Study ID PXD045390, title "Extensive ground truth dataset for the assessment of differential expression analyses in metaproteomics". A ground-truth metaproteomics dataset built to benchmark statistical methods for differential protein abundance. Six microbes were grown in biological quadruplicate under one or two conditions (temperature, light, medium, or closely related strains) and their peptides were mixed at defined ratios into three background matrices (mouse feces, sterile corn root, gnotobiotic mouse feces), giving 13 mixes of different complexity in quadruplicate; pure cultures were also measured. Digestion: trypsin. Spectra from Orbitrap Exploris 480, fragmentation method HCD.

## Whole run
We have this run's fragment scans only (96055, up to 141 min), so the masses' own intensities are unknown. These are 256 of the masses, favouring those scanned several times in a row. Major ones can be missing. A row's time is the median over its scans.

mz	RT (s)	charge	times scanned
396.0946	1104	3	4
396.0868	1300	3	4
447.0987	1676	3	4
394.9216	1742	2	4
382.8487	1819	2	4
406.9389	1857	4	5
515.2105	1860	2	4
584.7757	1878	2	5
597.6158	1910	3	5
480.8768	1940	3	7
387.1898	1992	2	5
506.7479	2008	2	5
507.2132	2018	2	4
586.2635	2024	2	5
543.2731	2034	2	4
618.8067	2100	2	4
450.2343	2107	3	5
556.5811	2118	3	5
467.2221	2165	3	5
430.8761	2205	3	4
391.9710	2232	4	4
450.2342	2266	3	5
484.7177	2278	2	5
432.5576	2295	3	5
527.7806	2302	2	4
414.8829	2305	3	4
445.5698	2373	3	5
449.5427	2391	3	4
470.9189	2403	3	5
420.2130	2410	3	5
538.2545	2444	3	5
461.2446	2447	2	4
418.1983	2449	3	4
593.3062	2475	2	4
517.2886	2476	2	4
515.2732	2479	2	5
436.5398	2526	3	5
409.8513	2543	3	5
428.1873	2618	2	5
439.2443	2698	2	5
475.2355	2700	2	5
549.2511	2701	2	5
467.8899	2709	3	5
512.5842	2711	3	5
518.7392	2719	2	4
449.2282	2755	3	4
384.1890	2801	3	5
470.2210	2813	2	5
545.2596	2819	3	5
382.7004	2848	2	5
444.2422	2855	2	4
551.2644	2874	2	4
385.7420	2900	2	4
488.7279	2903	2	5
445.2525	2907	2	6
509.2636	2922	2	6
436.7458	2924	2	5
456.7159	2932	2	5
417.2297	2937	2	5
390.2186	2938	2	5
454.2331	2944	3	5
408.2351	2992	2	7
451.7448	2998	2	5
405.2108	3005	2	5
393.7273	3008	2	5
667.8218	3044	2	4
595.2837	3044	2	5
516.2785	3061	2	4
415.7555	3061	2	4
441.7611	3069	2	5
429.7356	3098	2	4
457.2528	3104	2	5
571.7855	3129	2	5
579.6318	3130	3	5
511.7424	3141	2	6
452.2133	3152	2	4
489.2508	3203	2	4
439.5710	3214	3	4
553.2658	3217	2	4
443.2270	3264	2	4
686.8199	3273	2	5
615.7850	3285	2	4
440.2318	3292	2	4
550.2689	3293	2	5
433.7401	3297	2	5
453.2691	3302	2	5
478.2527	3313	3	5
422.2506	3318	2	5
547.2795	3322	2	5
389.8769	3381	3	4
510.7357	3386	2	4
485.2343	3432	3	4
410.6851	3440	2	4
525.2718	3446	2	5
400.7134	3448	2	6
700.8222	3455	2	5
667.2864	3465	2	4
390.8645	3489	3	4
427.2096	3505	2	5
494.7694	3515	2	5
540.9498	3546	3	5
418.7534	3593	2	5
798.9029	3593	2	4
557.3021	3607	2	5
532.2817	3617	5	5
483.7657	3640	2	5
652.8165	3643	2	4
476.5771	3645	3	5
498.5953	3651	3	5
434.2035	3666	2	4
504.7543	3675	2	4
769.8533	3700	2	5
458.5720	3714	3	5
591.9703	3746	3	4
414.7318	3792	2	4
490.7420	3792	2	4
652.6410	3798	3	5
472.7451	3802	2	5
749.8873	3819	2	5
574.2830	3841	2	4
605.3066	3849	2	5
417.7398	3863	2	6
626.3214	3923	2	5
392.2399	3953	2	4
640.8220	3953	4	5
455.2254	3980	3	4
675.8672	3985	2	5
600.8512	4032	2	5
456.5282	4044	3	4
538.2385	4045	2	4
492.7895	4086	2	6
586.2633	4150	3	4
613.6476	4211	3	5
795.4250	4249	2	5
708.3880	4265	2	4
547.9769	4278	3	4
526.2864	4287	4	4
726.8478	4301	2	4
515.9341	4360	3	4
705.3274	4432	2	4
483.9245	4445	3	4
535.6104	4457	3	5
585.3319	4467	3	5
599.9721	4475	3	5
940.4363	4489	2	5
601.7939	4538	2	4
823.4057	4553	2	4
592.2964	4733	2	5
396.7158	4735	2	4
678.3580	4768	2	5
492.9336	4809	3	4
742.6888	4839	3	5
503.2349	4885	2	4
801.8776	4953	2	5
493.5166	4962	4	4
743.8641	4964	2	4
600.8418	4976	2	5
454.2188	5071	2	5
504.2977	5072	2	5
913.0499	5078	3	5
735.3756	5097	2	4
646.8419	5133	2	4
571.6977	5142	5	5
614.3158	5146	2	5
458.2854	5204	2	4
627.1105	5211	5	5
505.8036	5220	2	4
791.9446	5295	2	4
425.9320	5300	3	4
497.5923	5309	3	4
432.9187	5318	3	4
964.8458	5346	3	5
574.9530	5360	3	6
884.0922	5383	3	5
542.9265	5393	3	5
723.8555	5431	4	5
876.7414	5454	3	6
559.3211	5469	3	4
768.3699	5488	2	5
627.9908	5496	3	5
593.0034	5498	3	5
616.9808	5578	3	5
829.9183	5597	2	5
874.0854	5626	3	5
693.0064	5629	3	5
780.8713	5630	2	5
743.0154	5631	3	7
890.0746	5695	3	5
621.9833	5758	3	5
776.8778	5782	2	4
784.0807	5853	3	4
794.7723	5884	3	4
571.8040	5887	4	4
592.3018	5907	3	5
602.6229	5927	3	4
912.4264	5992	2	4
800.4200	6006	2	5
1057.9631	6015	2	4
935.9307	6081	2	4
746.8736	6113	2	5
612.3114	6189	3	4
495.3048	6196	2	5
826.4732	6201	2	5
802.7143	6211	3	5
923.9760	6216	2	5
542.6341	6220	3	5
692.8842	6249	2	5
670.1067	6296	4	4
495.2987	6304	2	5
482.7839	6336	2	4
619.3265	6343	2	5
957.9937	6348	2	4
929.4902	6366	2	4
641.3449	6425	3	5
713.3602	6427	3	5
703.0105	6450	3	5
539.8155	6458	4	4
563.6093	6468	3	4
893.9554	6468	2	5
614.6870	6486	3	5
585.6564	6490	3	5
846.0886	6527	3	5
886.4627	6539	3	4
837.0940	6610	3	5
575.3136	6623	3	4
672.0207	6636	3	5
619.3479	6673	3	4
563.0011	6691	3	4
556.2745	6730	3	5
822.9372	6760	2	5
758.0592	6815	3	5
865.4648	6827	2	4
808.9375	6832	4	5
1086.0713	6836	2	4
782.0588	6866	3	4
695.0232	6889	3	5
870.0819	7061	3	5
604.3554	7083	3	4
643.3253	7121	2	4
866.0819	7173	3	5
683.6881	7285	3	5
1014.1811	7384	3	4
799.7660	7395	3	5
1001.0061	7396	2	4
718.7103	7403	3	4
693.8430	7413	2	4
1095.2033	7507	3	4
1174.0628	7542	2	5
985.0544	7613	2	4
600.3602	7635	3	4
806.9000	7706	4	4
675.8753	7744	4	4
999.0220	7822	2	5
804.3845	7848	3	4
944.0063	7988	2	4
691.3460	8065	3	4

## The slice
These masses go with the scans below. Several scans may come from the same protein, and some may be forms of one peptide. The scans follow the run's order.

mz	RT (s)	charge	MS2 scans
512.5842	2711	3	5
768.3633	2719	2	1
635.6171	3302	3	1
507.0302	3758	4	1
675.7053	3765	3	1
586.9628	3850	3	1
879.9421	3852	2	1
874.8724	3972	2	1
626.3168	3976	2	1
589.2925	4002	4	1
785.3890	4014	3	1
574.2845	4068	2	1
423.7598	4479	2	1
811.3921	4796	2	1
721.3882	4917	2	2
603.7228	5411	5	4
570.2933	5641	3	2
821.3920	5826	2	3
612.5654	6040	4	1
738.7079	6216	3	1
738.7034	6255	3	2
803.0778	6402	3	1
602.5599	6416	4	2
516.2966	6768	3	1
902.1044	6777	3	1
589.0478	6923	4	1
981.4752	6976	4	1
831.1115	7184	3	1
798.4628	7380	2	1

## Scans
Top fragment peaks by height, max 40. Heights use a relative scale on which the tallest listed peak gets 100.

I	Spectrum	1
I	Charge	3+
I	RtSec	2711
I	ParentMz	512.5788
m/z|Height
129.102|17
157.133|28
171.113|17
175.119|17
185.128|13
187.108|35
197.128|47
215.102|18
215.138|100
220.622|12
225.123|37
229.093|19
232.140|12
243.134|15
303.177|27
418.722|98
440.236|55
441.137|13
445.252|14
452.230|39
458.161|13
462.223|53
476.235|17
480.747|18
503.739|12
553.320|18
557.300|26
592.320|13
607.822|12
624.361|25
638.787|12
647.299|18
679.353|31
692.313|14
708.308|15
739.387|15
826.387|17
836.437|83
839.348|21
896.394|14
Proposed peptide: ELGGNNDPDAIHAGR
Confidence: 99%
Source protein: Aminopeptidase N (pepN, Q1MJB9, Rhizobium johnstonii)
Fragment ions:
157.133  int. AI-CO
171.113  int. LG
175.119  y(1)+
185.128  int. AI
215.138  a(2)+
220.622  y(4)++
225.123  b(2)-H2O+
229.093  int. NN
232.140  y(2)+
243.134  b(2)+
303.177  y(3)+
418.722  y(8)++
440.236  y(4)+
476.235  y(9)++
553.320  y(5)+
624.361  y(6)+
638.787  y(13)-NH3++
647.299  y(13)++
739.387  y(7)+
836.437  y(8)+
Likely interfering peptide: TPM[+15.9949]SFAGAAR, charge 2, m/z 512.75; its peaks: y(5)+ 445.252, y(6)+ 592.320, y(7)+ 679.353, y(8)+ 826.387

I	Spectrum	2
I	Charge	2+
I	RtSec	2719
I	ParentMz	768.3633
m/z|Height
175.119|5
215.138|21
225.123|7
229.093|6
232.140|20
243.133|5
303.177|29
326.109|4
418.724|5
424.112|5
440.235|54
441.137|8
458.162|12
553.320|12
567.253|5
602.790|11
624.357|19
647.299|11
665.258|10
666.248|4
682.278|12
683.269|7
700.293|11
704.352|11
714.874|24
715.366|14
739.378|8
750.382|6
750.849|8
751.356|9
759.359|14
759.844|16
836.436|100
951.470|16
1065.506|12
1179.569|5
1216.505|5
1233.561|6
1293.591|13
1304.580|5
Same neutral mass as scan 1, in a different charge state and at about the same time. Recurring here: scan 1's y(3)+, y(4)+, y(5)+, y(6)+, y(7)+, y(8)+, y(8)++ and y(13)++.
Proposed peptide: ELGGNNDPDAIHAGR
Confidence: 99%
Source protein: Aminopeptidase N (pepN, Q1MJB9, Rhizobium johnstonii)
Fragment ions:
175.119  y(1)+
215.138  a(2)+
225.123  b(2)-H2O+
229.093  int. NN
232.140  y(2)+
243.133  b(2)+
303.177  y(3)+
418.724  y(8)++
440.235  y(4)+
553.320  y(5)+
567.253  b(6)-H2O+
624.357  y(6)+
647.299  y(13)++
682.278  b(7)-H2O+
683.269  b(7)-NH3+
700.293  b(7)+
739.378  y(7)+
759.359  precursor-H2O++
759.844  precursor-NH3++
836.436  y(8)+
951.470  y(9)+
1065.506  y(10)+
1293.591  y(13)+
1304.580  b(13)+

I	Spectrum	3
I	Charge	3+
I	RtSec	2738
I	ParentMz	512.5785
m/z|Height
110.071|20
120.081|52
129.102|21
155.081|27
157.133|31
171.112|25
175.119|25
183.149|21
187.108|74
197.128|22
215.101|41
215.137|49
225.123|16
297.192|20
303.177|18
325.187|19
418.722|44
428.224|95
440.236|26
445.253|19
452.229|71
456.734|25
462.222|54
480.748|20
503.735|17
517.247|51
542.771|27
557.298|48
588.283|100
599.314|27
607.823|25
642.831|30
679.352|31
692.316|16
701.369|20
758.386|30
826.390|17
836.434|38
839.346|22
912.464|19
The same precursor as scan 1 and at about the same time. Recurring here: that scan's y(1)+, y(3)+, y(4)+, y(8)+ and y(8)++.
Proposed peptide: ELGGNNDPDAIHAGR
Confidence: 90%
Source protein: Aminopeptidase N (pepN, Q1MJB9, Rhizobium johnstonii)
Fragment ions:
110.071  imm. H
175.119  y(1)+
215.137  a(2)+
225.123  b(2)-H2O+
303.177  y(3)+
418.722  y(8)++
440.236  y(4)+
836.434  y(8)+

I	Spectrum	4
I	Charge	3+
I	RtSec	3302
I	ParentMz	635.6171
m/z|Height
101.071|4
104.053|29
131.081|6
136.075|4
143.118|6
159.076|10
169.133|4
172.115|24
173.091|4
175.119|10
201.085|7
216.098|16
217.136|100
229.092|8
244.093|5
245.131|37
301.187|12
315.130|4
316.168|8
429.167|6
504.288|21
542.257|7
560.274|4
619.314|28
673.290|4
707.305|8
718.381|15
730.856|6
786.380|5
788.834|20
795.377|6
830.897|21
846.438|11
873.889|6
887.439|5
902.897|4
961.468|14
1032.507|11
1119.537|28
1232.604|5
Proposed peptide: TGGIYC[+57.0215]TQC[+57.0215]EAEGFRR
Confidence: 90%
Source protein: Aminopeptidase N (pepN, Q1MJB9, Rhizobium johnstonii)
Fragment ions:
101.071  imm. Q
131.081  a(2)+
136.075  imm. Y
159.076  b(2)+
175.119  y(1)+
216.098  b(3)+
707.305  y(11)++
788.834  y(12)++
873.889  y(14)++
Likely interfering peptide: MLAENNLSADQVDGSGKR, charge 3, m/z 635.64; its peaks: b(2)+ 245.131, b(3)+ 316.168, y(5)+ 504.288, y(6)+ 619.314, y(7)+ 718.381, b(7)+ 786.380, y(8)+ 846.438, y(9)+ 961.468, y(10)+ 1032.507, y(11)+ 1119.537

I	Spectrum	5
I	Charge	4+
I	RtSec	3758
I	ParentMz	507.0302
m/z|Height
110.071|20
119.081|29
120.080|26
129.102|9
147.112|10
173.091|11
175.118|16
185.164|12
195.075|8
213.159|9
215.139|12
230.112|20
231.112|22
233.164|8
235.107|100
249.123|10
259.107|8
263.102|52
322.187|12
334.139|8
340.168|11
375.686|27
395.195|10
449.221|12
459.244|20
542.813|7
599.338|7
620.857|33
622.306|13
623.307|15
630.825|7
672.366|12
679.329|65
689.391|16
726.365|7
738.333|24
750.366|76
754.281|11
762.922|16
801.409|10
Proposed peptide: TQTAVFHGVGSRPVVSINR
Confidence: 90%
Source protein: Aminopeptidase N (pepN, Q1MJB9, Rhizobium johnstonii)
Fragment ions:
110.071  imm. H
120.080  imm. F
175.118  y(1)+
230.112  b(2)+
542.813  y(10)++
599.338  y(17)+++
620.857  y(12)++
689.391  y(13)++
762.922  y(14)++

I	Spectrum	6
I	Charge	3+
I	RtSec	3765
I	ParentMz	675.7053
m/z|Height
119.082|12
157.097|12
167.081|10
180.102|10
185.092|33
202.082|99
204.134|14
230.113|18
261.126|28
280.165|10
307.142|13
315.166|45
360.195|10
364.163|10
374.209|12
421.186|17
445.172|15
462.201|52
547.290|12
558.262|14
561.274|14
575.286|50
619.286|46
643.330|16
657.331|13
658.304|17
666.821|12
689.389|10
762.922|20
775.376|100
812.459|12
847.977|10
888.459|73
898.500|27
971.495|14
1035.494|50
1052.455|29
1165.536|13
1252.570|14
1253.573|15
The same neutral mass as scan 5, at another charge and at about the same time. Recurring here: scan 5's b(2)+, y(13)++ and y(14)++.
Proposed peptide: TQTAVFHGVGSRPVVSINR
Confidence: 90%
Source protein: Aminopeptidase N (pepN, Q1MJB9, Rhizobium johnstonii)
Fragment ions:
230.113  b(2)+
689.389  y(13)++
762.922  y(14)++
812.459  y(15)++
847.977  y(16)++
898.500  y(17)++
Likely interfering peptide: SNIM[+15.9949]LVGPTGC[+57.0215]GK, charge 2, m/z 675.32; its peaks: b(2)+ 202.082, y(2)+ 204.134, b(3)+ 315.166, y(3)+ 364.163, y(4)+ 421.186, b(4)+ 462.201, b(5)+ 575.286, y(6)+ 619.286, y(8)+ 775.376, y(9)+ 888.459, y(10)+ 1035.494

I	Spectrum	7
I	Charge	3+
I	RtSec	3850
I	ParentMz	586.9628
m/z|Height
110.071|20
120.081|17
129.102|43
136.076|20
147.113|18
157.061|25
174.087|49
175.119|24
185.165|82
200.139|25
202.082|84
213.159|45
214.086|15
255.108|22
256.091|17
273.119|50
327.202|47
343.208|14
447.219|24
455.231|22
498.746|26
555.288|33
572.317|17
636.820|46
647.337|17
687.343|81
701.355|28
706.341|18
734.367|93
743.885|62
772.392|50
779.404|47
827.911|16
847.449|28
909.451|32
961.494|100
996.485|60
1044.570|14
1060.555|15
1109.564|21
Proposed peptide: NSALTYLSHAEQTPAR
Confidence: 99%
Source protein: Aminopeptidase N (pepN, Q1MJB9, Rhizobium johnstonii)
Fragment ions:
110.071  imm. H
136.076  imm. Y
174.087  a(2)+
175.119  y(1)+
202.082  b(2)+
255.108  b(3)-H2O+
256.091  b(3)-NH3+
273.119  b(3)+
343.208  y(3)+
455.231  y(8)++
498.746  y(9)++
555.288  y(10)++
572.317  y(5)+
636.820  y(11)++
687.343  y(12)++
701.355  y(6)+
743.885  y(13)++
772.392  y(7)+
779.404  y(14)++
909.451  y(8)+
996.485  y(9)+
1109.564  y(10)+

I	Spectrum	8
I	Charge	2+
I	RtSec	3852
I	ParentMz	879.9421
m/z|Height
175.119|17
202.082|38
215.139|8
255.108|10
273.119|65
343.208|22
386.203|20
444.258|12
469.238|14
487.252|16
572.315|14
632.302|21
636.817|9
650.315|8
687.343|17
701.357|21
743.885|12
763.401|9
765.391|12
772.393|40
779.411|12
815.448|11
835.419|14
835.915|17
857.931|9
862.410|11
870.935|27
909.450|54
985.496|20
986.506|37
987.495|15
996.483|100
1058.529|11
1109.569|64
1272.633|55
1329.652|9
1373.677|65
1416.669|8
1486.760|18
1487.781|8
The same neutral mass as scan 7, at another charge and at about the same time. The peaks in common include scan 7's y(7)+, y(8)+, y(9)+, y(10)+, y(11)++, y(12)++, y(13)++ and y(14)++.
Proposed peptide: NSALTYLSHAEQTPAR
Confidence: 99%
Source protein: Aminopeptidase N (pepN, Q1MJB9, Rhizobium johnstonii)
Fragment ions:
175.119  y(1)+
202.082  b(2)+
215.139  int. LT
255.108  b(3)-H2O+
273.119  b(3)+
343.208  y(3)+
386.203  b(4)+
444.258  y(4)+
469.238  b(5)-H2O+
487.252  b(5)+
572.315  y(5)+
632.302  b(6)-H2O+
636.817  y(11)++
650.315  b(6)+
687.343  y(12)++
701.357  y(6)+
743.885  y(13)++
763.401  b(7)+
772.393  y(7)+
779.411  y(14)++
870.935  precursor-H2O++
909.450  y(8)+
987.495  b(9)+
996.483  y(9)+
1058.529  b(10)+
1109.569  y(10)+
1272.633  y(11)+
1373.677  y(12)+
1416.669  b(13)+
1486.760  y(13)+

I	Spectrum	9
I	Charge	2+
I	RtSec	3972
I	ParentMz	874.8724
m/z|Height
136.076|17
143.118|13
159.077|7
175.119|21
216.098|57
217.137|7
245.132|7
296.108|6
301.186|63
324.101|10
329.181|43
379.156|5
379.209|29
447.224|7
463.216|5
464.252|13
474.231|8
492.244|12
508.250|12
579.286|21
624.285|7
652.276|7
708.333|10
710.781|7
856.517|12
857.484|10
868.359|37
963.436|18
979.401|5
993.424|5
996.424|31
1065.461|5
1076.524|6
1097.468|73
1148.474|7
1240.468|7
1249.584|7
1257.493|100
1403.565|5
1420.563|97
Relative to scan 4, the neutral mass is about 156.10 Da lighter. Shared peaks include scan 4's b(2)+, b(3)+ and y(1)+. Shifted by that mass, divided by the ion's charge: scan 4's y(12)++ to 710.781 (y(11)++ here).
Proposed peptide: TGGIYC[+57.0215]TQC[+57.0215]EAEGFR
Confidence: 99%
Source protein: Aminopeptidase N (pepN, Q1MJB9, Rhizobium johnstonii)
Fragment ions:
136.076  imm. Y
159.077  b(2)+
175.119  y(1)+
216.098  b(3)+
296.108  int. YC[+57.0215]-CO
301.186  a(4)+
324.101  int. YC[+57.0215]
329.181  b(4)+
379.209  y(3)+
464.252  a(5)+
474.231  b(5)-H2O+
492.244  b(5)+
508.250  y(4)+
579.286  y(5)+
624.285  a(6)+
652.276  b(6)+
708.333  y(6)+
710.781  y(11)++
868.359  y(7)+
979.401  y(8)-NH3+
996.424  y(8)+
1097.468  y(9)+
1240.468  y(10)-NH3+
1257.493  y(10)+
1420.563  y(11)+

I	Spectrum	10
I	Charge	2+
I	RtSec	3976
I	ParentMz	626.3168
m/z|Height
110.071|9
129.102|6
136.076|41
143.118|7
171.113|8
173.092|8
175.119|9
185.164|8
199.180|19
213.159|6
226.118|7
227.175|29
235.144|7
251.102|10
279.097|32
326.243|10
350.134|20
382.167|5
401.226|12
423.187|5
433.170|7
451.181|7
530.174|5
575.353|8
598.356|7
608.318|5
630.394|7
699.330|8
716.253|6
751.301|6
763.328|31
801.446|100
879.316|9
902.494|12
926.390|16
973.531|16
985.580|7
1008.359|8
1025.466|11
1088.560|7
Proposed peptide: YDATPESLTVR
Confidence: 99%
Source protein: Aminopeptidase N (pepN, Q1MJB9, Rhizobium johnstonii)
Fragment ions:
136.076  imm. Y
173.092  int. AT
175.119  y(1)+
251.102  a(2)+
279.097  b(2)+
350.134  b(3)+
401.226  y(7)++
433.170  b(4)-H2O+
451.181  b(4)+
575.353  y(5)+
801.446  y(7)+
902.494  y(8)+
973.531  y(9)+
1088.560  y(10)+
Likely interfering peptide: LLVYPENM[+15.9949]EK, charge 2, m/z 626.32; its peaks: b(2)+ 227.175, b(3)+ 326.243, y(3)+ 423.187, y(6)+ 763.328, y(7)+ 926.390, y(8)+ 1025.466

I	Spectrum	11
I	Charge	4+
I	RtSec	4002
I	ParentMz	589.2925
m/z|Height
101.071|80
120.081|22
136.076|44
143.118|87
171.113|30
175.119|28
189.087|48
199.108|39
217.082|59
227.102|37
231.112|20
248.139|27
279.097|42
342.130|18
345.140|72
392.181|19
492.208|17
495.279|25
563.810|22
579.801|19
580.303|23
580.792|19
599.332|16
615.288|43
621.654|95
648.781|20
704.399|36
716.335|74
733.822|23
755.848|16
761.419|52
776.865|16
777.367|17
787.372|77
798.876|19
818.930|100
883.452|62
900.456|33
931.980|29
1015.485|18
Proposed peptide: SEQFPEDGGPLAHPVRPTTYR
Confidence: 99%
Source protein: Aminopeptidase N (pepN, Q1MJB9, Rhizobium johnstonii)
Fragment ions:
101.071  imm. Q
120.081  imm. F
136.076  imm. Y
171.113  int. PT-CO
175.119  y(1)+
189.087  a(2)+
199.108  int. PT
217.082  b(2)+
227.102  int. PE
342.130  int. PED
345.140  b(3)+
492.208  b(4)+
495.279  y(8)++
563.810  y(9)++
599.332  y(10)++
621.654  y(17)+++
704.399  y(12)++
761.419  y(14)++
818.930  y(15)++
883.452  y(16)++
931.980  y(17)++
Likely interfering peptide: YDIATGGYYR, charge 2, m/z 589.78; its peaks: b(2)+ 279.097, b(3)+ 392.181, y(5)+ 615.288, y(6)+ 716.335, y(7)+ 787.372, y(8)+ 900.456, y(9)+ 1015.485

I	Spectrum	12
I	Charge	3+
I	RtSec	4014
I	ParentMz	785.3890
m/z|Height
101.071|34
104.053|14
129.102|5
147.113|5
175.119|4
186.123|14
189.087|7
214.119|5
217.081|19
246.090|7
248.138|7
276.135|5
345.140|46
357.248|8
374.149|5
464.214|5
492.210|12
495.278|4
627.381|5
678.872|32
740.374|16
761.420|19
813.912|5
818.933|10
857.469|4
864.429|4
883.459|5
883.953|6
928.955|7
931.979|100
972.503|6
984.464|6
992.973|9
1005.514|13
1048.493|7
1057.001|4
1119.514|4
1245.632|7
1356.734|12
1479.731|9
Same neutral mass as scan 11, at another charge and at about the same time. Shared peaks include scan 11's b(3)+, b(4)+, y(1)+, y(8)++, y(14)++, y(15)++, y(16)++ and y(17)++.
Proposed peptide: SEQFPEDGGPLAHPVRPTTYR
Confidence: 90%
Source protein: Aminopeptidase N (pepN, Q1MJB9, Rhizobium johnstonii)
Fragment ions:
101.071  imm. Q
175.119  y(1)+
189.087  a(2)+
217.081  b(2)+
248.138  int. QF-CO
276.135  int. QF
345.140  b(3)+
464.214  a(4)+
492.210  b(4)+
495.278  y(8)++
761.420  y(14)++
818.933  y(15)++
883.459  y(16)++
883.953  y(16)++ M+1
931.979  y(17)++
1005.514  y(18)++

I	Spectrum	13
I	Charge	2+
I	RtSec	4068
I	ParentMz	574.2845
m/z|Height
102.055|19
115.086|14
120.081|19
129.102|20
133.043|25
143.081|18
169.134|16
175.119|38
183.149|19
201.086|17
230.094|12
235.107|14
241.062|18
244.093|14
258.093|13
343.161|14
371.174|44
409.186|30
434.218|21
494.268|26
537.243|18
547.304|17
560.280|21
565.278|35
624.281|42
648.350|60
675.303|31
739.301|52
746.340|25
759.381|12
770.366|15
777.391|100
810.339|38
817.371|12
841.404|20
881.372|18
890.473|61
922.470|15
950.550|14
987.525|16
Proposed peptide: C[+57.0215]PIETIMQR
Confidence: 99%
Source protein: Phosphotransferase (RL1027, Q1MKI1, Rhizobium johnstonii)
Fragment ions:
102.055  imm. E
133.043  a(1)+
175.119  y(1)+
230.094  a(2)+
258.093  b(2)+
371.174  b(3)+
434.218  y(3)+
494.268  y(8)++
547.304  y(4)+
565.278  precursor-H2O++
648.350  y(5)+
759.381  y(6)-H2O+
777.391  y(6)+
890.473  y(7)+
987.525  y(8)+
Likely interfering peptide: GGINEVAEAAADSQSM[+15.9949]R, charge 3, m/z 574.60; its peaks: y(3)+ 409.186, y(4)+ 537.243, y(5)+ 624.281, y(6)+ 739.301, b(8)+ 770.366, y(7)+ 810.339, b(9)+ 841.404, y(8)+ 881.372

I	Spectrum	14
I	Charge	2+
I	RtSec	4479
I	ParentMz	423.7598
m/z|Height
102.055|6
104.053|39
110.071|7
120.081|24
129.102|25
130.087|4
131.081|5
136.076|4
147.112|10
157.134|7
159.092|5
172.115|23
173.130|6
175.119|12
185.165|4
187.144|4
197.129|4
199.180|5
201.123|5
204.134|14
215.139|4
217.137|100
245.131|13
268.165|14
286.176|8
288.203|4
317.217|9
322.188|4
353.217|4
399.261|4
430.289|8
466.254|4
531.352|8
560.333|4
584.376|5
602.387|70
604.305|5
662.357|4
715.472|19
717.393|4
Proposed peptide: MIATLLGK
Confidence: 99%
Source protein: Aminopeptidase N (pepN, Q1MJB9, Rhizobium johnstonii)
Fragment ions:
104.053  imm. M
129.102  y(1)-H2O+
130.087  y(1)-NH3+
147.112  y(1)+
187.144  int. TL-CO
197.129  int. TL-H2O
204.134  y(2)+
215.139  int. TL
217.137  a(2)+
245.131  b(2)+
268.165  int. IAT-H2O
286.176  int. IAT
317.217  y(3)+
399.261  int. IATL
531.352  y(5)+
584.376  y(6)-H2O+
602.387  y(6)+
715.472  y(7)+

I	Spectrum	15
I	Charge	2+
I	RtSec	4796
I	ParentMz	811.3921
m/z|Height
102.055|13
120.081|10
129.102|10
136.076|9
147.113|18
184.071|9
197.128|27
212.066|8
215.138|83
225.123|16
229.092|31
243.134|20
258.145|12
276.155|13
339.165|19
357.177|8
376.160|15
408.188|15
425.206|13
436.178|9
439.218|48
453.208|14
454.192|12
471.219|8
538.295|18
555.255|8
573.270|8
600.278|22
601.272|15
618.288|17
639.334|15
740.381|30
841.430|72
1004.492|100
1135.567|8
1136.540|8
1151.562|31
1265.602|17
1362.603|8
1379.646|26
Proposed peptide: EINNFYTTTVYEK
Confidence: 99%
Source protein: Aminopeptidase N (pepN, Q1MJB9, Rhizobium johnstonii)
Fragment ions:
102.055  a(1)+
120.081  imm. F
129.102  y(1)-H2O+
136.076  imm. Y
147.113  y(1)+
215.138  a(2)+
225.123  b(2)-H2O+
229.092  int. NN
243.134  b(2)+
258.145  y(2)-H2O+
276.155  y(2)+
339.165  b(3)-H2O+
357.177  b(3)+
376.160  int. NNF
439.218  y(3)+
453.208  b(4)-H2O+
454.192  b(4)-NH3+
471.219  b(4)+
600.278  b(5)-H2O+
618.288  b(5)+
639.334  y(5)+
740.381  y(6)+
841.430  y(7)+
1004.492  y(8)+
1151.562  y(9)+
1265.602  y(10)+
1379.646  y(11)+

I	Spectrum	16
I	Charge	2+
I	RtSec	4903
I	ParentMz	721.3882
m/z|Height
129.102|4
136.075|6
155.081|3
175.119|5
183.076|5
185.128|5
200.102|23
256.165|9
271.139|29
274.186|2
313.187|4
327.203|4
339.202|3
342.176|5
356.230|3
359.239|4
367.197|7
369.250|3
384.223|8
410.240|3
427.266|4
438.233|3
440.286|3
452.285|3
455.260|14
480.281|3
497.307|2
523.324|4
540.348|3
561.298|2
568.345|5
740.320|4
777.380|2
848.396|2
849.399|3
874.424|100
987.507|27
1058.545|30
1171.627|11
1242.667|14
Proposed peptide: AQALALPSESDIAR
Confidence: 99%
Source protein: Aminopeptidase N (pepN, Q1MJB9, Rhizobium johnstonii)
Fragment ions:
175.119  y(1)+
183.076  b(2)-NH3+
185.128  int. AL
200.102  b(2)+
256.165  int. ALA
271.139  b(3)+
313.187  int. QAL
356.230  a(4)+
359.239  y(3)+
367.197  b(4)-NH3+
369.250  int. ALAL
384.223  b(4)+
427.266  a(5)+
438.233  b(5)-NH3+
455.260  b(5)+
540.348  a(6)+
561.298  y(5)+
568.345  b(6)+
874.424  y(8)+
987.507  y(9)+
1058.545  y(10)+
1171.627  y(11)+
1242.667  y(12)+

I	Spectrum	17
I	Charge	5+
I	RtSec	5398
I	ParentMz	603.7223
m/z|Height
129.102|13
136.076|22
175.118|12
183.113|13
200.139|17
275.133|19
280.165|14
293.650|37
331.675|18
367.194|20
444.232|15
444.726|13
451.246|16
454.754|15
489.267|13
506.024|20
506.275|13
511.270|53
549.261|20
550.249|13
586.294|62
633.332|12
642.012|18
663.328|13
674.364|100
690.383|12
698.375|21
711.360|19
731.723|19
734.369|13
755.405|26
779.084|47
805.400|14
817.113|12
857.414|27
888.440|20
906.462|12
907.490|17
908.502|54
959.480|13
Proposed peptide: not identified

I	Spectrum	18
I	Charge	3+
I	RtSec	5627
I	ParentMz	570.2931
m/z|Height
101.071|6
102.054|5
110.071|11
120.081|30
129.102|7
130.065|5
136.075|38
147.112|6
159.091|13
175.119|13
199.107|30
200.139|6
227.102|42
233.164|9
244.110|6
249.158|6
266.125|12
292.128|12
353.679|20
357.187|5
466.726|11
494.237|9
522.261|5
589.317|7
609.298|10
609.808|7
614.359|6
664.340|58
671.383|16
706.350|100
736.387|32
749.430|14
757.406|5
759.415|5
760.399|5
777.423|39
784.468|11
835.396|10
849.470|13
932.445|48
Proposed peptide: HQLDLGIPEPSAFER
Confidence: 99%
Source protein: Phosphotransferase (RL1027, Q1MKI1, Rhizobium johnstonii)
Fragment ions:
101.071  imm. Q
102.054  imm. E
110.071  imm. H
120.081  imm. F
175.119  y(1)+
199.107  int. PE-CO
227.102  int. PE
266.125  b(2)+
353.679  y(6)++
466.726  y(8)++
494.237  b(4)+
522.261  y(4)+
609.298  y(5)+
664.340  b(6)+
706.350  y(6)+
749.430  a(7)+
759.415  b(7)-H2O+
760.399  b(7)-NH3+
777.423  b(7)+
835.396  y(7)+
932.445  y(8)+
Likely interfering peptide: GAYLFELAEK, charge 2, m/z 570.80; its peaks: y(1)+ 147.112, b(3)+ 292.128, y(5)+ 589.317, y(6)+ 736.387, y(7)+ 849.470

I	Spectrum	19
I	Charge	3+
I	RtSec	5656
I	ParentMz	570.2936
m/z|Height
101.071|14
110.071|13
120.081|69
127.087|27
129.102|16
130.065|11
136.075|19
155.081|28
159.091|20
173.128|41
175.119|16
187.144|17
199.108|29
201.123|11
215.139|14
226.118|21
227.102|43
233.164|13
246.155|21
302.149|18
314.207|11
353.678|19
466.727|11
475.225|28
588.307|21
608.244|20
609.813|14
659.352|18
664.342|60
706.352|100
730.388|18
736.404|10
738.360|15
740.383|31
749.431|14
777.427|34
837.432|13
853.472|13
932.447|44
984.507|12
Same precursor as scan 18 and at about the same time. Recurring here: scan 18's b(6)+, b(7)+, y(1)+, y(6)+, y(6)++, y(8)+ and y(8)++.
Proposed peptide: HQLDLGIPEPSAFER
Confidence: 90%
Source protein: Phosphotransferase (RL1027, Q1MKI1, Rhizobium johnstonii)
Fragment ions:
101.071  imm. Q
110.071  imm. H
120.081  imm. F
175.119  y(1)+
199.108  int. PE-CO
226.118  y(3)++
227.102  int. PE
353.678  y(6)++
466.727  y(8)++
664.342  b(6)+
706.352  y(6)+
749.431  a(7)+
777.427  b(7)+
932.447  y(8)+
Likely interfering peptide: NRWPSVLQAALGGDAR, charge 3, m/z 570.97; its peaks: y(2)+ 246.155, y(5)+ 475.225, y(6)+ 588.307, y(8)+ 730.388, b(6)+ 740.383, b(7)+ 853.472

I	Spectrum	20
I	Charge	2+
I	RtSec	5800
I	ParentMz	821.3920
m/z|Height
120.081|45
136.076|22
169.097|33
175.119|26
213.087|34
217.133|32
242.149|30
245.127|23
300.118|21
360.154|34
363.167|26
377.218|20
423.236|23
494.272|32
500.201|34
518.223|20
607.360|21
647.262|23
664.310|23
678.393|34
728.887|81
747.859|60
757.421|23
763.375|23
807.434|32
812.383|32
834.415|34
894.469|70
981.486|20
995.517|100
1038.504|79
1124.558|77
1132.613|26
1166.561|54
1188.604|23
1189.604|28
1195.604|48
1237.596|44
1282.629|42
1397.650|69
Proposed peptide: FPDSAETSEALATFR
Confidence: 99%
Source protein: Aminopeptidase N (pepN, Q1MJB9, Rhizobium johnstonii)
Fragment ions:
120.081  imm. F
175.119  y(1)+
213.087  int. PD
217.133  a(2)+
245.127  b(2)+
300.118  int. PDS
360.154  b(3)+
423.236  y(3)+
494.272  y(4)+
500.201  int. PDSAE
518.223  b(5)+
607.360  y(5)+
647.262  b(6)+
678.393  y(6)+
747.859  y(14)++
807.434  y(7)+
812.383  precursor-H2O++
894.469  y(8)+
995.517  y(9)+
1124.558  y(10)+
1195.604  y(11)+
1282.629  y(12)+
1397.650  y(13)+

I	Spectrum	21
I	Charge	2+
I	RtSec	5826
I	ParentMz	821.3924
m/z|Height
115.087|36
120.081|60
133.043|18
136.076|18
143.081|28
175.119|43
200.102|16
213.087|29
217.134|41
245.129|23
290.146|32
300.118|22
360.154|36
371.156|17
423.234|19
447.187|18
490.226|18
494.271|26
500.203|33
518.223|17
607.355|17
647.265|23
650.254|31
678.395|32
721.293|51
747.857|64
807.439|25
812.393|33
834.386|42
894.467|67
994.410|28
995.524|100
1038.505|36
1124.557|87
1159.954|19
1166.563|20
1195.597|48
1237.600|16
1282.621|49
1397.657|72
The same precursor as scan 20 and at about the same time. Recurring here: that scan's y(7)+, y(8)+, y(9)+, y(10)+, y(11)+, y(12)+, y(13)+ and y(14)++.
Proposed peptide: FPDSAETSEALATFR
Confidence: 99%
Source protein: Aminopeptidase N (pepN, Q1MJB9, Rhizobium johnstonii)
Fragment ions:
120.081  imm. F
175.119  y(1)+
213.087  int. PD
217.134  a(2)+
245.129  b(2)+
300.118  int. PDS
360.154  b(3)+
371.156  int. PDSA
423.234  y(3)+
447.187  b(4)+
490.226  a(5)+
494.271  y(4)+
518.223  b(5)+
607.355  y(5)+
647.265  b(6)+
678.395  y(6)+
747.857  y(14)++
807.439  y(7)+
812.393  precursor-H2O++
894.467  y(8)+
995.524  y(9)+
1124.557  y(10)+
1195.597  y(11)+
1282.621  y(12)+
1397.657  y(13)+
Likely interfering peptide: AAGFDWREPGC[+57.0215]SMC[+57.0215]LAMNDDR, charge 3, m/z 820.34; its peaks: b(2)+ 143.081, b(3)+ 200.102, y(2)+ 290.146, y(5)+ 650.254, y(6)+ 721.293, y(8)+ 994.410

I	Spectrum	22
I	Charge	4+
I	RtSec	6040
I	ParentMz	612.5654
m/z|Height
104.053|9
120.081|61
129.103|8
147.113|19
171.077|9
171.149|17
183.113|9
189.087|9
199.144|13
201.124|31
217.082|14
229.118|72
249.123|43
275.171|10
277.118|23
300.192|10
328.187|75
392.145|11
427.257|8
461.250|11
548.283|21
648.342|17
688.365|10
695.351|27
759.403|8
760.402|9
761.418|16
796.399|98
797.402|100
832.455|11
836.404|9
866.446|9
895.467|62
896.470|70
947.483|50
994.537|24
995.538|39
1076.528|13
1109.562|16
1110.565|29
Proposed peptide: TDTGQVIHLADYRPTDFVLER as its M+1 isotope
Confidence: 40%
Source protein: Aminopeptidase N (pepN, Q1MJB9, Rhizobium johnstonii), if the peptide is right
Fragment ions:
120.081  imm. F
189.087  a(2)+
217.082  b(2)+
648.342  y(10)++
760.402  y(6)-H2O+
866.446  y(14)++
947.483  b(9)-H2O+

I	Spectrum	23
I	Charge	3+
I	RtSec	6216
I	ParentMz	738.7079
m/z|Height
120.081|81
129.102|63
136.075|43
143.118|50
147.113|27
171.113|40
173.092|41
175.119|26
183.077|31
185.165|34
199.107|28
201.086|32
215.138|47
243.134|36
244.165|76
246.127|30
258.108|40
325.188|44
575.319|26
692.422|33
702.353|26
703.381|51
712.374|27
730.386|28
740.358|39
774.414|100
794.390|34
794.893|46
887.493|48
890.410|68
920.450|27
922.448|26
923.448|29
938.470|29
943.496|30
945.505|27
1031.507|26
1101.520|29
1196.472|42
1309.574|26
Proposed peptide: IEPTSVDGAEYAGEVLHLTGR
Confidence: 60%
Source protein: Aminopeptidase N (pepN, Q1MJB9, Rhizobium johnstonii), if the peptide is right
Fragment ions:
136.075  imm. Y
175.119  y(1)+
215.138  a(2)+
243.134  b(2)+
794.390  y(15)++
794.893  y(15)++ M+1

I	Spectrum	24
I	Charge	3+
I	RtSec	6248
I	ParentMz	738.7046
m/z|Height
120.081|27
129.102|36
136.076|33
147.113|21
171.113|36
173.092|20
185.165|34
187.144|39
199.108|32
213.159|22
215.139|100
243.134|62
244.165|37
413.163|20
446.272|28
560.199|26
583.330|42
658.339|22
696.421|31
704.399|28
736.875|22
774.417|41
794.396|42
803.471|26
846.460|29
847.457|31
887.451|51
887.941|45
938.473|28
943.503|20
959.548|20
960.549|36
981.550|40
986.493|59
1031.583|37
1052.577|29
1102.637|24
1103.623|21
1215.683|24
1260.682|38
Proposed peptide: IEPTSVDGAEYAGEVLHLTGR
Confidence: 90%
Source protein: Aminopeptidase N (pepN, Q1MJB9, Rhizobium johnstonii)
Fragment ions:
136.076  imm. Y
215.139  a(2)+
243.134  b(2)+
446.272  y(4)+
583.330  y(5)+
696.421  y(6)+
736.875  y(14)++
794.396  y(15)++
887.451  y(17)++
981.550  y(9)+
986.493  y(19)++
1052.577  y(10)+

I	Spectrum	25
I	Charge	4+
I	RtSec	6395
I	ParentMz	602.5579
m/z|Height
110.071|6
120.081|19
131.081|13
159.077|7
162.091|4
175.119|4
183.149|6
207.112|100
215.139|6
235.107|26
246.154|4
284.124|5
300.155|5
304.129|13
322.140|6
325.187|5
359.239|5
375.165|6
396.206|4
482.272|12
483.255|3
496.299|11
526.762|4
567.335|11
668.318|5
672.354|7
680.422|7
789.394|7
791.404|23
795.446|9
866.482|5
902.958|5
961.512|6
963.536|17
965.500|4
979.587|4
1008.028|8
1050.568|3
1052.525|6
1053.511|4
Proposed peptide: SFSAPINLHFDQSPADLAHLAR
Confidence: 99%
Source protein: Aminopeptidase N (pepN, Q1MJB9, Rhizobium johnstonii)
Fragment ions:
110.071  imm. H
120.081  imm. F
131.081  int. SA-CO
159.077  int. SA
175.119  y(1)+
207.112  a(2)+
235.107  b(2)+
246.154  y(2)+
284.124  int. PAD
300.155  int. ADL
304.129  b(3)-H2O+
322.140  b(3)+
325.187  int. PIN
359.239  y(3)+
375.165  b(4)-H2O+
482.272  y(9)++
496.299  y(4)+
567.335  y(5)+
672.354  y(18)+++
680.422  y(6)+
789.394  y(14)++
795.446  y(7)+
866.482  y(8)+
902.958  y(16)++
963.536  y(9)+
1008.028  y(18)++
1050.568  y(10)+

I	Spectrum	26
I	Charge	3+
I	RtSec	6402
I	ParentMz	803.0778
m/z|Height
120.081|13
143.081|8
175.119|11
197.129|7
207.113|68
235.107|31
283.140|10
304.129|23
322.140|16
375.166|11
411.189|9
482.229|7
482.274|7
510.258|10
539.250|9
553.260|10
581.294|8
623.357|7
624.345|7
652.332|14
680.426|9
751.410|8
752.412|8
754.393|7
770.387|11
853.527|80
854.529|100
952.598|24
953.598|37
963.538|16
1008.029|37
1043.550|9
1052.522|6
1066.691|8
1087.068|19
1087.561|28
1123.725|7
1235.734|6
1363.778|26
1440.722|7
The same neutral mass as scan 25, at another charge and at about the same time. Shared peaks include that scan's b(2)+, b(3)+, y(1)+, y(6)+, y(9)+, y(9)++ and y(18)++.
Proposed peptide: SFSAPINLHFDQSPADLAHLAR
Confidence: 90%
Source protein: Aminopeptidase N (pepN, Q1MJB9, Rhizobium johnstonii)
Fragment ions:
120.081  imm. F
175.119  y(1)+
207.113  a(2)+
235.107  b(2)+
304.129  b(3)-H2O+
322.140  b(3)+
375.166  b(4)-H2O+
482.274  y(9)++
680.426  y(6)+
963.538  y(9)+
1008.029  y(18)++
1043.550  y(19)++
1087.068  y(20)++
1087.561  y(20)++ M+1
1440.722  y(13)+

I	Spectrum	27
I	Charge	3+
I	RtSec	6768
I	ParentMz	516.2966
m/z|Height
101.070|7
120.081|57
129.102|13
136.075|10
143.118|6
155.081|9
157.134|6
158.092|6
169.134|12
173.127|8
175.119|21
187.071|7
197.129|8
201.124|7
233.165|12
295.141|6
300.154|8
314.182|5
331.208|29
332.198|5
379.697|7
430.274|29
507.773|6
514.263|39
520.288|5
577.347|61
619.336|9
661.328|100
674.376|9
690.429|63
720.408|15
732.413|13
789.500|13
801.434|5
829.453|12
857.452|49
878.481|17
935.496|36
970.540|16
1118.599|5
Proposed peptide: RLEDFPVLFVGVR
Confidence: 99%
Source protein: Phosphotransferase (RL1027, Q1MKI1, Rhizobium johnstonii)
Fragment ions:
120.081  imm. F
158.092  y(1)-NH3+
169.134  int. PV-CO
175.119  y(1)+
197.129  int. PV
314.182  y(3)-NH3+
331.208  y(3)+
379.697  b(6)++
430.274  y(4)+
514.263  b(4)+
577.347  y(5)+
661.328  b(5)+
690.429  y(6)+
789.500  y(7)+
829.453  a(7)+
857.452  b(7)+
970.540  b(8)+

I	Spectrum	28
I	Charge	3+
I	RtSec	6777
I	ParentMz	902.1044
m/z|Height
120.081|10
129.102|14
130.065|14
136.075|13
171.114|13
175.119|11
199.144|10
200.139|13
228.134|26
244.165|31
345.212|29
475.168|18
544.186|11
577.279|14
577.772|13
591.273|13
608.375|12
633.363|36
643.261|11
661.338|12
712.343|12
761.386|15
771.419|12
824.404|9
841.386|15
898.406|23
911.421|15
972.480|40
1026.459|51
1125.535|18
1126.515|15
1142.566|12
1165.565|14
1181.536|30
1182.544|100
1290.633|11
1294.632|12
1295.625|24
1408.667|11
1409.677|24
Proposed peptide: AVQEHFEGPWINLGVDSYNAMTPK as its M+1 isotope
Confidence: 99%
Source protein: Phosphotransferase (RL1027, Q1MKI1, Rhizobium johnstonii)
Fragment ions:
120.081  imm. F
129.102  y(1)-H2O+
136.075  imm. Y
171.114  b(2)+
200.139  int. VQ-CO
228.134  int. VQ
244.165  y(2)+
345.212  y(3)+
591.273  b(10)++
661.338  y(6)+
712.343  b(6)+
761.386  b(13)++
824.404  y(7)+
841.386  b(7)+
898.406  b(8)+
911.421  y(8)+
1026.459  y(9)+
1125.535  y(10)+
1181.536  b(10)+
1182.544  y(11)+
1294.632  b(11)+
1295.625  y(12)+
1408.667  b(12)+
1409.677  y(13)+

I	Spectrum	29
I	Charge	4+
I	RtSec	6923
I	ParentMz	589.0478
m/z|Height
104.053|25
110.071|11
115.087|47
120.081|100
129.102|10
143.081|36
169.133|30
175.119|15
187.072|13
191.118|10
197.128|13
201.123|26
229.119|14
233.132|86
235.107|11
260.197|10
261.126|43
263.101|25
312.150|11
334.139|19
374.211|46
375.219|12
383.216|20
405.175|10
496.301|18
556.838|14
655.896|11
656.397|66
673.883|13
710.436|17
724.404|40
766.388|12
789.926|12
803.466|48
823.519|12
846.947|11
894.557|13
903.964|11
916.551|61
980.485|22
Proposed peptide: AAFDAANNMTDLSHALTILAHR
Confidence: 99%
Source protein: Aminopeptidase N (pepN, Q1MJB9, Rhizobium johnstonii)
Fragment ions:
104.053  imm. M
110.071  imm. H
115.087  a(2)+
120.081  imm. F
143.081  b(2)+
175.119  y(1)+
187.072  int. DA
201.123  int. LS
229.119  int. DL
235.107  int. FD-CO
263.101  int. FD
334.139  int. AFD
383.216  y(3)+
405.175  b(4)+
496.301  y(4)+
673.883  y(12)++
710.436  y(6)+
724.404  y(13)++
789.926  y(14)++
823.519  y(7)+
846.947  y(15)++
894.557  y(8)+
903.964  y(16)++
Likely interfering peptide: M[+15.9949]ILFPAIDLK, charge 2, m/z 588.84; its peaks: y(2)+ 260.197, b(2)+ 261.126, b(3)+ 374.211, y(6)+ 656.397, y(7)+ 803.466, y(8)+ 916.551

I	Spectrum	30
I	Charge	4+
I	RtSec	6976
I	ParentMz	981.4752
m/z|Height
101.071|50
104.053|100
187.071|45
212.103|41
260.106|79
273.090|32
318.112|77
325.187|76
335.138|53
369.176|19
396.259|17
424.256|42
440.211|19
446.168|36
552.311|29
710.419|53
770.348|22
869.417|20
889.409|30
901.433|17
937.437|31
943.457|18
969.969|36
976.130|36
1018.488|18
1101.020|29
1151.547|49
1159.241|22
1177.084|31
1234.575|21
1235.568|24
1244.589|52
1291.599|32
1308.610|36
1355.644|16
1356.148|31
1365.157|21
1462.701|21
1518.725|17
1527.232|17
Proposed peptide: no confident match

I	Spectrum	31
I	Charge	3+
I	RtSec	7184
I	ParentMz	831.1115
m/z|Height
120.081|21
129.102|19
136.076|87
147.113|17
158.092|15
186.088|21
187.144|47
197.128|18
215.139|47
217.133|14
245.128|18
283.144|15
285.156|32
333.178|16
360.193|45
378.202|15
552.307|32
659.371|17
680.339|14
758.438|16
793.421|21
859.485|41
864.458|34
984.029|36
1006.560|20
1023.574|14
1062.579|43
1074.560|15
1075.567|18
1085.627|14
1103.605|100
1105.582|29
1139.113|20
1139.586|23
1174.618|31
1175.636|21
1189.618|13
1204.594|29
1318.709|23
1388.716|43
Proposed peptide: ITYFPDRPDVLAPFTVNIVADK
Confidence: 99%
Source protein: Aminopeptidase N (pepN, Q1MJB9, Rhizobium johnstonii)
Fragment ions:
120.081  imm. F
129.102  y(1)-H2O+
136.076  imm. Y
147.113  y(1)+
187.144  a(2)+
197.128  b(2)-H2O+
215.139  b(2)+
217.133  int. FP-CO
245.128  int. FP
333.178  y(3)+
360.193  b(3)-H2O+
378.202  b(3)+
552.307  y(10)++
659.371  y(6)+
680.339  int. PDRPDV
758.438  y(7)+
859.485  y(8)+
984.029  y(18)++
1006.560  y(9)+
1103.605  y(10)+
1189.618  y(21)++
1204.594  b(10)+
1388.716  b(12)+

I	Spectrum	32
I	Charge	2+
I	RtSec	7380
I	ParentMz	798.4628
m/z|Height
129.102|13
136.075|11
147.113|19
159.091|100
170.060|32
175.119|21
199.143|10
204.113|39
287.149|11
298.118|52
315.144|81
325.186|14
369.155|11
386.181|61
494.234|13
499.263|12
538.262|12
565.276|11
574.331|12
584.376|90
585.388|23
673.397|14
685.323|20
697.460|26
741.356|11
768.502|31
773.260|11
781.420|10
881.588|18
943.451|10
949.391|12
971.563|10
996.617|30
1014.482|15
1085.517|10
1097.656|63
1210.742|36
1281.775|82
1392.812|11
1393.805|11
Proposed peptide: WQALTDLALPNLLK
Confidence: 99%
Source protein: Aminopeptidase N (pepN, Q1MJB9, Rhizobium johnstonii)
Fragment ions:
129.102  y(1)-H2O+
147.113  y(1)+
159.091  imm. W
287.149  a(2)+
298.118  b(2)-NH3+
315.144  b(2)+
325.186  int. LPN
369.155  b(3)-NH3+
386.181  b(3)+
499.263  b(4)+
584.376  y(5)+
697.460  y(6)+
768.502  y(7)+
881.588  y(8)+
996.617  y(9)+
1097.656  y(10)+
1210.742  y(11)+
1281.775  y(12)+
1392.812  y(13)-NH3+
1393.805  y(13)-NH3+ M+1

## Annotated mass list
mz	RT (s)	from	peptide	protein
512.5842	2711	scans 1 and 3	ELGGNNDPDAIHAGR	pepN
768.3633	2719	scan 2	ELGGNNDPDAIHAGR	pepN
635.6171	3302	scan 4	TGGIYC[+57.0215]TQC[+57.0215]EAEGFRR	pepN
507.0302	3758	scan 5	TQTAVFHGVGSRPVVSINR	pepN
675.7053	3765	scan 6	TQTAVFHGVGSRPVVSINR	pepN
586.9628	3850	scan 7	NSALTYLSHAEQTPAR	pepN
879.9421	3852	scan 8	NSALTYLSHAEQTPAR	pepN
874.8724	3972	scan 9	TGGIYC[+57.0215]TQC[+57.0215]EAEGFR	pepN
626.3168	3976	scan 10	YDATPESLTVR	pepN
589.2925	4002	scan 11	SEQFPEDGGPLAHPVRPTTYR	pepN
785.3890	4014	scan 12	SEQFPEDGGPLAHPVRPTTYR	pepN
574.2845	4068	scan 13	C[+57.0215]PIETIMQR	Phosphotransferase (Q1MKI1)
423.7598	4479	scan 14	MIATLLGK	pepN
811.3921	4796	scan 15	EINNFYTTTVYEK	pepN
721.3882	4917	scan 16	AQALALPSESDIAR	pepN
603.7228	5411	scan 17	no label	-
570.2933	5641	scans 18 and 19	HQLDLGIPEPSAFER	Phosphotransferase (Q1MKI1)
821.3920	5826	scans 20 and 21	FPDSAETSEALATFR	pepN
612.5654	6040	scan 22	TDTGQVIHLADYRPTDFVLER as its M+1 isotope (only a guess)	pepN, if the peptide is right
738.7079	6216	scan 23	IEPTSVDGAEYAGEVLHLTGR (uncertain)	pepN, if the peptide is right
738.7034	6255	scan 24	IEPTSVDGAEYAGEVLHLTGR	pepN
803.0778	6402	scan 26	SFSAPINLHFDQSPADLAHLAR	pepN
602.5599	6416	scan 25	SFSAPINLHFDQSPADLAHLAR	pepN
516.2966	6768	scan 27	RLEDFPVLFVGVR	Phosphotransferase (Q1MKI1)
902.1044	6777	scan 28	AVQEHFEGPWINLGVDSYNAMTPK as its M+1 isotope	Phosphotransferase (Q1MKI1)
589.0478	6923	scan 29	AAFDAANNMTDLSHALTILAHR	pepN
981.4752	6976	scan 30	no label	-
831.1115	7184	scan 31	ITYFPDRPDVLAPFTVNIVADK	pepN
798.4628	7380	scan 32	WQALTDLALPNLLK	pepN

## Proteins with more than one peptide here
- Scans 1, 2, 3, 4, 5, 6, 7, 8, 9, 10, 11, 12, 14, 15, 16, 20, 21, 24, 25, 26, 29, 31 and 32: 16 peptides of Aminopeptidase N (pepN, Q1MJB9, Rhizobium johnstonii). These scans cover residues 79-89, 119-156, 357-390, 397-404, 504-565, 574-587, 623-651, 693-708 and 711-747 of its 882 residues. Scans 22 and 23 may belong here too.
- Scans 13, 18, 19, 27 and 28: 4 peptides of Phosphotransferase (RL1027, Q1MKI1, Rhizobium johnstonii). These scans cover residues 27-50, 115-136 and 194-208 of its 213 residues.